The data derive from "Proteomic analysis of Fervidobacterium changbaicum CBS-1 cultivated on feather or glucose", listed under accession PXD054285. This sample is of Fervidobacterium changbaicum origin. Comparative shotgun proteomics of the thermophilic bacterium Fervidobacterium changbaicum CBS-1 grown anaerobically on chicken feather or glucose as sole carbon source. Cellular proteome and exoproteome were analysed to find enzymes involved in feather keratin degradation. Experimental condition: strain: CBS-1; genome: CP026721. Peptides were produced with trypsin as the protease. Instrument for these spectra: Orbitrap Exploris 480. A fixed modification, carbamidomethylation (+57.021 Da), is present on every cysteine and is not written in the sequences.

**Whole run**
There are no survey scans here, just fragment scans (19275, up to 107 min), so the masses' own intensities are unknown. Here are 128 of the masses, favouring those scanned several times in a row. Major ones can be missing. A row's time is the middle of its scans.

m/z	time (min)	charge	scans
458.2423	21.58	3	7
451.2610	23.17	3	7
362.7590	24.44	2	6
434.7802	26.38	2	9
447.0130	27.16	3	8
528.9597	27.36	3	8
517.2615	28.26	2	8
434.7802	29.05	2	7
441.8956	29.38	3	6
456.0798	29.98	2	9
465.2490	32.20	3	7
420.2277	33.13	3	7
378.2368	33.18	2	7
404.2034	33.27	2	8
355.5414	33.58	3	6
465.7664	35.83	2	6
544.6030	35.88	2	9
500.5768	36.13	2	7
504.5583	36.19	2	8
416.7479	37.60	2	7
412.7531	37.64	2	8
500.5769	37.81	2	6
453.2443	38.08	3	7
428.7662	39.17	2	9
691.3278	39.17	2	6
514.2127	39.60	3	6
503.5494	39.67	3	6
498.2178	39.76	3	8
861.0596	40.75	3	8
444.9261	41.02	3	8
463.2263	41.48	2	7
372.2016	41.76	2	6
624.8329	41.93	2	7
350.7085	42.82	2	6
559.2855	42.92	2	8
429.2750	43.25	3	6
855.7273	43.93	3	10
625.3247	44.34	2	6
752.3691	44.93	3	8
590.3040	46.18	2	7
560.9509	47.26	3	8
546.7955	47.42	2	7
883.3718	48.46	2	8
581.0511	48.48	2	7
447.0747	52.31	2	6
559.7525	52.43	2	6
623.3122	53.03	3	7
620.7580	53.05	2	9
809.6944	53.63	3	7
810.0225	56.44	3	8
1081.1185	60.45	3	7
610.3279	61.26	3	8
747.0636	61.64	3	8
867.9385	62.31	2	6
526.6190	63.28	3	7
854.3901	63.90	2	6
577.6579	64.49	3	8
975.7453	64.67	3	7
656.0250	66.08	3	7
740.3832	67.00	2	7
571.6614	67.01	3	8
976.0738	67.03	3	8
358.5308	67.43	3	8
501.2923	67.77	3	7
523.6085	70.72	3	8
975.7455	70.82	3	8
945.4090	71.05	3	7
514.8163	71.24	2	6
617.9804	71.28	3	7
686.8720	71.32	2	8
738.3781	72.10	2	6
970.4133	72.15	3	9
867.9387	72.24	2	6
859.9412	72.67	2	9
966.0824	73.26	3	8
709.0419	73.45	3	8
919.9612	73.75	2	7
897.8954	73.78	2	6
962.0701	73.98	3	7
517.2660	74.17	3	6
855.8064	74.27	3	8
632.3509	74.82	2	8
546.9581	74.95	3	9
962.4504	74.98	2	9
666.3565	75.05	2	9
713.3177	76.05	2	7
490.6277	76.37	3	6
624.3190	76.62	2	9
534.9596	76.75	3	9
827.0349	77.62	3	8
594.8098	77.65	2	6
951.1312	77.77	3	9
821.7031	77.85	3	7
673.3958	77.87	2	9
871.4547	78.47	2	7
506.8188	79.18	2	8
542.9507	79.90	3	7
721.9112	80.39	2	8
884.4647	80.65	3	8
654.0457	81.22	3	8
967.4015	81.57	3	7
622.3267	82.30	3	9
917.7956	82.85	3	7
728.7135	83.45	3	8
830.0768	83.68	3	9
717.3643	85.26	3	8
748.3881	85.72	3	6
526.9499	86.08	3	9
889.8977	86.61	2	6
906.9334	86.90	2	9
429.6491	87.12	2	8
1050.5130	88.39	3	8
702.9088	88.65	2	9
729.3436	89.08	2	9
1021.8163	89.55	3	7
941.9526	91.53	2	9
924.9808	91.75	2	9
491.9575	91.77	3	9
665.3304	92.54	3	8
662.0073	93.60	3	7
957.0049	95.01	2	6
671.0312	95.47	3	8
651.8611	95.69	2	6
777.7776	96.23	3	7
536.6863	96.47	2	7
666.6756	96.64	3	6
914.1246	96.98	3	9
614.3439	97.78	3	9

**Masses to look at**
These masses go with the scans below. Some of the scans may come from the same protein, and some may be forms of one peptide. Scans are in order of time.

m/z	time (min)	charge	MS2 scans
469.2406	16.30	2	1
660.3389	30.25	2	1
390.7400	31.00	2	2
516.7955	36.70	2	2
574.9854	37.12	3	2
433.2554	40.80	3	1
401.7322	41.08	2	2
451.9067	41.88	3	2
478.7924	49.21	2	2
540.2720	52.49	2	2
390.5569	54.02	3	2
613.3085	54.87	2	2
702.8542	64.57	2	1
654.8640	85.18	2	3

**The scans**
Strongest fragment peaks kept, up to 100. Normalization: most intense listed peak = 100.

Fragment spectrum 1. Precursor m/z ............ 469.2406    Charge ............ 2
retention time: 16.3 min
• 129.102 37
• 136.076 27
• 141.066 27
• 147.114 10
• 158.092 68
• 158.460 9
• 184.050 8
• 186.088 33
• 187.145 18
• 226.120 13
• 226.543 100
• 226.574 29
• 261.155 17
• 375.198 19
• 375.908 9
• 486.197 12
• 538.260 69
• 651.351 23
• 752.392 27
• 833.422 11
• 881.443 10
Annotation: [(129.102, "y1-H2O"), (136.076, "Y immonium"), (147.114, "y1"), (158.092, "a2"), (186.088, "b2"), (261.155, "y2"), (375.198, "y3"), (538.260, "y4"), (651.351, "y5"), (752.392, "y6")]
ID: NATIYNNK 99%

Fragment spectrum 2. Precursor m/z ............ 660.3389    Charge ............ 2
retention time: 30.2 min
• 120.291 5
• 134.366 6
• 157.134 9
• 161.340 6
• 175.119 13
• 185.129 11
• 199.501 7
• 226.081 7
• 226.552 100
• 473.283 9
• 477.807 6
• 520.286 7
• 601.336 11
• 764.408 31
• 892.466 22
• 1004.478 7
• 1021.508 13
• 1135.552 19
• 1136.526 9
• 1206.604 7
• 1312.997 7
Annotation: [(157.134, "a2"), (175.119, "y1"), (185.129, "b2"), (473.283, "y4"), (764.408, "y6"), (892.466, "y7"), (1004.478, "y8-NH3"), (1021.508, "y8"), (1135.552, "y9")]
ID: IANEQYQNAIR 99%

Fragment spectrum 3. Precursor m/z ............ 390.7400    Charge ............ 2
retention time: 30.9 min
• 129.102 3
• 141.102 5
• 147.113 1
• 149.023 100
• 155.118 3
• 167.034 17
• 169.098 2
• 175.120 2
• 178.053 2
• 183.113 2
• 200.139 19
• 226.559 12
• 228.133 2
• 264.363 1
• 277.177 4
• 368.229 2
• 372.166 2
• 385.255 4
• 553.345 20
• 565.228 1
Annotation: none made
ID: unassigned

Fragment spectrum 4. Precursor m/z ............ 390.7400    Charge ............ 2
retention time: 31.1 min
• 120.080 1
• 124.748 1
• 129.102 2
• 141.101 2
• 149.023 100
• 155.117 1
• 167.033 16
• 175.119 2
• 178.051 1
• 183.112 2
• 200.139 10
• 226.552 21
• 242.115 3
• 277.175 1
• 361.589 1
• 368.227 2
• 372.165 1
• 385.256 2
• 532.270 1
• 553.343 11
Annotation: [(175.119, "y1"), (200.139, "a2"), (277.175, "y5^2"), (368.227, "y3-NH3"), (385.256, "y3"), (553.343, "y5")]
ID: NIPAPIR 15%; NIPAPLR 15%
I/L variants: identical fragment masses.

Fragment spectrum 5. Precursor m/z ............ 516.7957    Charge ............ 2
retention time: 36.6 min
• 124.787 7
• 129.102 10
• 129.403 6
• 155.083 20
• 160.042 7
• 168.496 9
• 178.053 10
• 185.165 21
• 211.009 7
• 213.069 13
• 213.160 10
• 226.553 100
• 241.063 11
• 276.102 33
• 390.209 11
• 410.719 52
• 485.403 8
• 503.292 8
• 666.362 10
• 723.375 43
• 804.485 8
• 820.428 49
Annotation: [(155.083, "internal PG"), (185.165, "a2"), (213.160, "b2"), (390.209, "y3"), (410.719, "y7^2"), (503.292, "y4"), (666.362, "y5"), (723.375, "y6"), (820.428, "y7")]
ID: IVPGYIQSR 99%

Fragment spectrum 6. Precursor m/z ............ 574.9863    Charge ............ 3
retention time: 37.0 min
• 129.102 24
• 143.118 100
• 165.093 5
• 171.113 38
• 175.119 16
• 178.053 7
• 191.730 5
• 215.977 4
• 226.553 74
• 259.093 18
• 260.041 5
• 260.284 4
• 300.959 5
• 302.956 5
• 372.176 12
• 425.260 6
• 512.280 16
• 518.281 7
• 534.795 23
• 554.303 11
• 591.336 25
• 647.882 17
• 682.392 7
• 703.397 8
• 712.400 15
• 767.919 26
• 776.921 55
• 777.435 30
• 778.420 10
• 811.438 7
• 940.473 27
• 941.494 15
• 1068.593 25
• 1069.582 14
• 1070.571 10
Annotation: [(143.118, "a2"), (171.113, "b2"), (175.119, "y1"), (259.093, "internal EE"), (372.176, "internal EEI"), (425.260, "y3"), (512.280, "b9-H2O^2"), (518.281, "y12^3"), (534.795, "y8^2"), (554.303, "y4"), (591.336, "y9^2"), (647.882, "y10^2"), (682.392, "y5"), (703.397, "y11-H2O^2"), (712.400, "y11^2"), (767.919, "y12-H2O^2"), (776.921, "y12^2"), (811.438, "y6"), (940.473, "y7"), (1068.593, "y8")]
ID: AVEEIIKEEKEHLR 99%

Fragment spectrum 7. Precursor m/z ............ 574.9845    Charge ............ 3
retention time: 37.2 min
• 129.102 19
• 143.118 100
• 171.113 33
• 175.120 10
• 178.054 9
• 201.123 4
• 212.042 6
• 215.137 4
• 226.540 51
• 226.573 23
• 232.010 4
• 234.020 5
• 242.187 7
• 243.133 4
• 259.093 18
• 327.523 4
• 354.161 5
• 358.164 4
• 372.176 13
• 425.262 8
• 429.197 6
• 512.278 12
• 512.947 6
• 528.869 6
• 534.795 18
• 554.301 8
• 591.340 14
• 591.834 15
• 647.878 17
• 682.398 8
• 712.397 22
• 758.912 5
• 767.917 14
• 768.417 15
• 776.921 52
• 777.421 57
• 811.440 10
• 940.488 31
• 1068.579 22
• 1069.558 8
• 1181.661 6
The same precursor as scan 6 and at about the same time. The peaks in common include scan 6's y6, y7, y8, y8^2, y9^2, y10^2, y11^2 and y12^2.
Annotation: [(143.118, "a2"), (171.113, "b2"), (175.120, "y1"), (215.137, "internal EI-CO"), (242.187, "internal IK"), (243.133, "internal EI"), (259.093, "internal EE"), (372.176, "internal EEI"), (425.262, "y3"), (429.197, "b4"), (512.278, "b9-H2O^2"), (534.795, "y8^2"), (554.301, "y4"), (591.340, "y9^2"), (647.878, "y10^2"), (682.398, "y5"), (712.397, "y11^2"), (767.917, "y12-H2O^2"), (768.417, "y12-NH3^2"), (776.921, "y12^2"), (777.421, "y12^2 13C"), (811.440, "y6"), (940.488, "y7"), (1068.579, "y8"), (1181.661, "y9")]
ID: AVEEIIKEEKEHLR 99%

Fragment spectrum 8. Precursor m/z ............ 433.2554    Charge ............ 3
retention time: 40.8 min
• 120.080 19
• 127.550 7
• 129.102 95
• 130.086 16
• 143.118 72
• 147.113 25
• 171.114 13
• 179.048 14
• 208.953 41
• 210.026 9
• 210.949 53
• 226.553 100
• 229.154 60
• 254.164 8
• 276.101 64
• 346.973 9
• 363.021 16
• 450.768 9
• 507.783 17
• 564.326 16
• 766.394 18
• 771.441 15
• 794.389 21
Annotation: [(120.080, "F immonium"), (129.102, "y1-H2O"), (130.086, "y1-NH3"), (143.118, "a2"), (147.113, "y1"), (171.114, "b2"), (507.783, "y8^2"), (564.326, "y9^2"), (771.441, "y6")]
ID: AVLDKYFSVKK 90%

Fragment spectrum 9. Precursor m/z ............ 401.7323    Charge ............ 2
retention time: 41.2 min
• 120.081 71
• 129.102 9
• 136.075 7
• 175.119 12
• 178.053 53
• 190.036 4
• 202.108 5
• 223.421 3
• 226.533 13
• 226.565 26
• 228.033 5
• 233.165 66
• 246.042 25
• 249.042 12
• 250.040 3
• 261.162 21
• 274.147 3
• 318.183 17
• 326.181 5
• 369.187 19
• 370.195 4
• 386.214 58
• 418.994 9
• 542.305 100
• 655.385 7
Annotation: [(120.081, "F immonium"), (175.119, "y1"), (233.165, "a2"), (261.162, "b2"), (318.183, "b3"), (369.187, "y4-NH3"), (386.214, "y4"), (542.305, "y6"), (655.385, "y7")]
ID: FIGVPGGR 99%

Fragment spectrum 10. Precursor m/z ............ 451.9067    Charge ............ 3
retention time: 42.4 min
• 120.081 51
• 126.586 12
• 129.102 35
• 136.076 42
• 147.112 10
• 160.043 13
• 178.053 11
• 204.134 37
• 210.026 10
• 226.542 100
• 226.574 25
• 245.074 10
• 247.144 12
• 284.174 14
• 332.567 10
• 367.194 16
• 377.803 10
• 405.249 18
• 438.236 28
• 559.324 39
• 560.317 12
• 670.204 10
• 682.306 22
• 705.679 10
Annotation: [(129.102, "y1-H2O"), (136.076, "Y immonium"), (147.112, "y1"), (204.134, "y2"), (367.194, "y3"), (405.249, "b3"), (438.236, "y4"), (559.324, "b5"), (682.306, "y6")]
ID: KLYPGLDEAYGK 99%

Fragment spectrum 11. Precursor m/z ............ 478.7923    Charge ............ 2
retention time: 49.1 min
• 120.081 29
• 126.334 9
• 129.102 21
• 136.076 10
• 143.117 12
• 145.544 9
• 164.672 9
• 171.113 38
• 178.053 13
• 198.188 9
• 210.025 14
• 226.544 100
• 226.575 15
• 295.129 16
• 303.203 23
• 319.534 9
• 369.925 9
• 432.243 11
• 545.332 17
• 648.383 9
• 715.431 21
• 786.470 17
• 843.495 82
Annotation: [(129.102, "y1-H2O"), (143.117, "a2"), (171.113, "b2"), (303.203, "y3"), (432.243, "y4"), (545.332, "y5"), (715.431, "y7"), (786.470, "y8"), (843.495, "y9")]
ID: IGAGIIEGVK 99%

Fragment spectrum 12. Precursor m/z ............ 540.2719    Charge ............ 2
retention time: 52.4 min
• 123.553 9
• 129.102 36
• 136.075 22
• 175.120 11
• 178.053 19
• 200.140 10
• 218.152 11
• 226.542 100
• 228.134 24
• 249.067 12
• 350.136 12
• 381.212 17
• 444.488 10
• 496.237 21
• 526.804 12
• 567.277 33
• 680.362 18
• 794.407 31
Annotation: [(129.102, "y1-H2O"), (136.075, "Y immonium"), (200.140, "y2-H2O"), (218.152, "y2"), (350.136, "internal ADY"), (381.212, "y3"), (496.237, "y4"), (567.277, "y5"), (680.362, "y6"), (794.407, "y7")]
ID: GDINIADYAK 99%

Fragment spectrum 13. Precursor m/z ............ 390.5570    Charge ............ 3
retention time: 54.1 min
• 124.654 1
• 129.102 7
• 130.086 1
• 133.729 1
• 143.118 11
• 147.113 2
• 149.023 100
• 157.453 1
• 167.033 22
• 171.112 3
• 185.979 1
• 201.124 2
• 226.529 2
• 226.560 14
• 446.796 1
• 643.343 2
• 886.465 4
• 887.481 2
Compared with scan 8, this peptide measures about 128.10 Da lighter. Recurring here: scan 8's b2 and y1. Moved by the same mass: scan 8's y6 to 643.343 (y5 here).
Annotation: [(129.102, "y1-H2O"), (130.086, "y1-NH3"), (143.118, "a2"), (147.113, "y1"), (171.112, "b2"), (643.343, "y5"), (886.465, "y7")]
ID: AVLDKYFSVK 90%

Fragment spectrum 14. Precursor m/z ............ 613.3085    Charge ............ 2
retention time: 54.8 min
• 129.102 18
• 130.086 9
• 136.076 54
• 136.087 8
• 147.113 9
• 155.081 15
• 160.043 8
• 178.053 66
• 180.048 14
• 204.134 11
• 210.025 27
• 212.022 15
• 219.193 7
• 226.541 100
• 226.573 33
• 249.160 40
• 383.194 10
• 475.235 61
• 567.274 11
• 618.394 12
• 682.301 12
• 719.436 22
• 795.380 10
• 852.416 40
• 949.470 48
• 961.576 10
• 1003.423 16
Against scan 10, the neutral mass is about 128.10 Da lighter. Shared peaks include that scan's y1, y2 and y6.
Annotation: [(129.102, "y1-H2O"), (130.086, "y1-NH3"), (136.076, "Y immonium"), (147.113, "y1"), (155.081, "internal PG"), (204.134, "y2"), (249.160, "a2"), (383.194, "internal PGLD"), (475.235, "y9^2"), (567.274, "y5"), (682.301, "y6"), (795.380, "y7"), (852.416, "y8"), (949.470, "y9")]
ID: LYPGLDEAYGK 99%

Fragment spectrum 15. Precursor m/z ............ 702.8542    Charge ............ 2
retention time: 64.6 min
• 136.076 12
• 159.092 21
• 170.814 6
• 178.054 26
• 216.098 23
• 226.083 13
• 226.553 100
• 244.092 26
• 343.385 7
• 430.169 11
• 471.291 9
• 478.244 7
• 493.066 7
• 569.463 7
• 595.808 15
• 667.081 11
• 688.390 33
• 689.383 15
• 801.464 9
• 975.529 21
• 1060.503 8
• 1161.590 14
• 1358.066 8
Annotation: [(159.092, "W immonium"), (216.098, "a2"), (226.083, "b2-H2O"), (244.092, "b2"), (430.169, "b3"), (478.244, "y4"), (688.390, "y6"), (801.464, "y7"), (975.529, "y9"), (1161.590, "y10")]
ID: NEWSSLPLTTEK 90%

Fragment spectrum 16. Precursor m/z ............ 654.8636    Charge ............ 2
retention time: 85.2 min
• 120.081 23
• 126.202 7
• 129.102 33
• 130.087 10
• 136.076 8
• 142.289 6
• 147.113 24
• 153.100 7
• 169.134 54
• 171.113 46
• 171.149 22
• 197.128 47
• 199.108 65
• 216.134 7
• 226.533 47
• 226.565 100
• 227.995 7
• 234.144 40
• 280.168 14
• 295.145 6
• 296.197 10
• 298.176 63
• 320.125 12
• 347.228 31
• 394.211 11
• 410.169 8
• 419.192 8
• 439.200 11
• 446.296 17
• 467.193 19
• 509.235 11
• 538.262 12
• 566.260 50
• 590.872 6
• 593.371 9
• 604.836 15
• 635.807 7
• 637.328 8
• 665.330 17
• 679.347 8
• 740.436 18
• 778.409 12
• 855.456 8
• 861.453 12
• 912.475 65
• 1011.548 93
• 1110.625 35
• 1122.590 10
Annotation: [(120.081, "F immonium"), (129.102, "y1-H2O"), (130.087, "y1-NH3"), (147.113, "y1"), (169.134, "internal PV-CO"), (171.113, "a2"), (197.128, "internal PV"), (199.108, "b2"), (216.134, "y2-H2O"), (234.144, "y2"), (280.168, "b3-H2O"), (295.145, "internal FF"), (296.197, "internal PVV"), (298.176, "b3"), (320.125, "internal GDF"), (347.228, "y3"), (394.211, "internal FFV"), (410.169, "internal DFF"), (419.192, "internal VGDF"), (446.296, "y4"), (467.193, "internal GDFF"), (509.235, "internal DFFV"), (593.371, "y5"), (740.436, "y6"), (855.456, "y7"), (912.475, "y8"), (1011.548, "y9"), (1110.625, "y10")]
ID: TPVVGDFFVISK 99%

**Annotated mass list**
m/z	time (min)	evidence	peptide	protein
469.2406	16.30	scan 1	NATIYNNK	ABC transporter substrate-binding protein (A0ABX5QQA2)
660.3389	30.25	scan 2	IANEQYQNAIR	ABC transporter substrate-binding protein (A0ABX5QQA2)
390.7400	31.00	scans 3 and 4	NIPAPIR (only a guess)	ABC transporter substrate-binding protein (A0ABX5QQA2), if the peptide is right
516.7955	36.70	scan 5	IVPGYIQSR	ABC transporter substrate-binding protein (A0ABX5QQA2)
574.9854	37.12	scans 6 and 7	AVEEIIKEEKEHLR	-
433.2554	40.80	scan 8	AVLDKYFSVKK	ABC transporter substrate-binding protein (A0ABX5QQA2)
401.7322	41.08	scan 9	FIGVPGGR	ABC transporter substrate-binding protein (A0ABX5QQA2)
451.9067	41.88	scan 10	KLYPGLDEAYGK	ABC transporter substrate-binding protein (A0ABX5QQA2)
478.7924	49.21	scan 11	IGAGIIEGVK	ABC transporter substrate-binding protein (A0ABX5QQA2)
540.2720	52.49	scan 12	GDINIADYAK	ABC transporter substrate-binding protein (A0ABX5QQA2)
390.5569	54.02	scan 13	AVLDKYFSVK	ABC transporter substrate-binding protein (A0ABX5QQA2)
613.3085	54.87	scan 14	LYPGLDEAYGK	ABC transporter substrate-binding protein (A0ABX5QQA2)
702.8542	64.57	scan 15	NEWSSLPLTTEK	ABC transporter substrate-binding protein (A0ABX5QQA2)
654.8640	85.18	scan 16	TPVVGDFFVISK	ABC transporter substrate-binding protein (A0ABX5QQA2)

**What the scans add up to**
- Scans 1, 2, 5, 8, 9, 10, 11, 12, 13, 14, 15 and 16: 12 peptides of ABC transporter substrate-binding protein (CBS1_01965, A0ABX5QQA2). These scans cover residues 113-120, 273-292, 324-376, 403-412 and 417-427 of its 434 residues. Scan 4 may belong here too.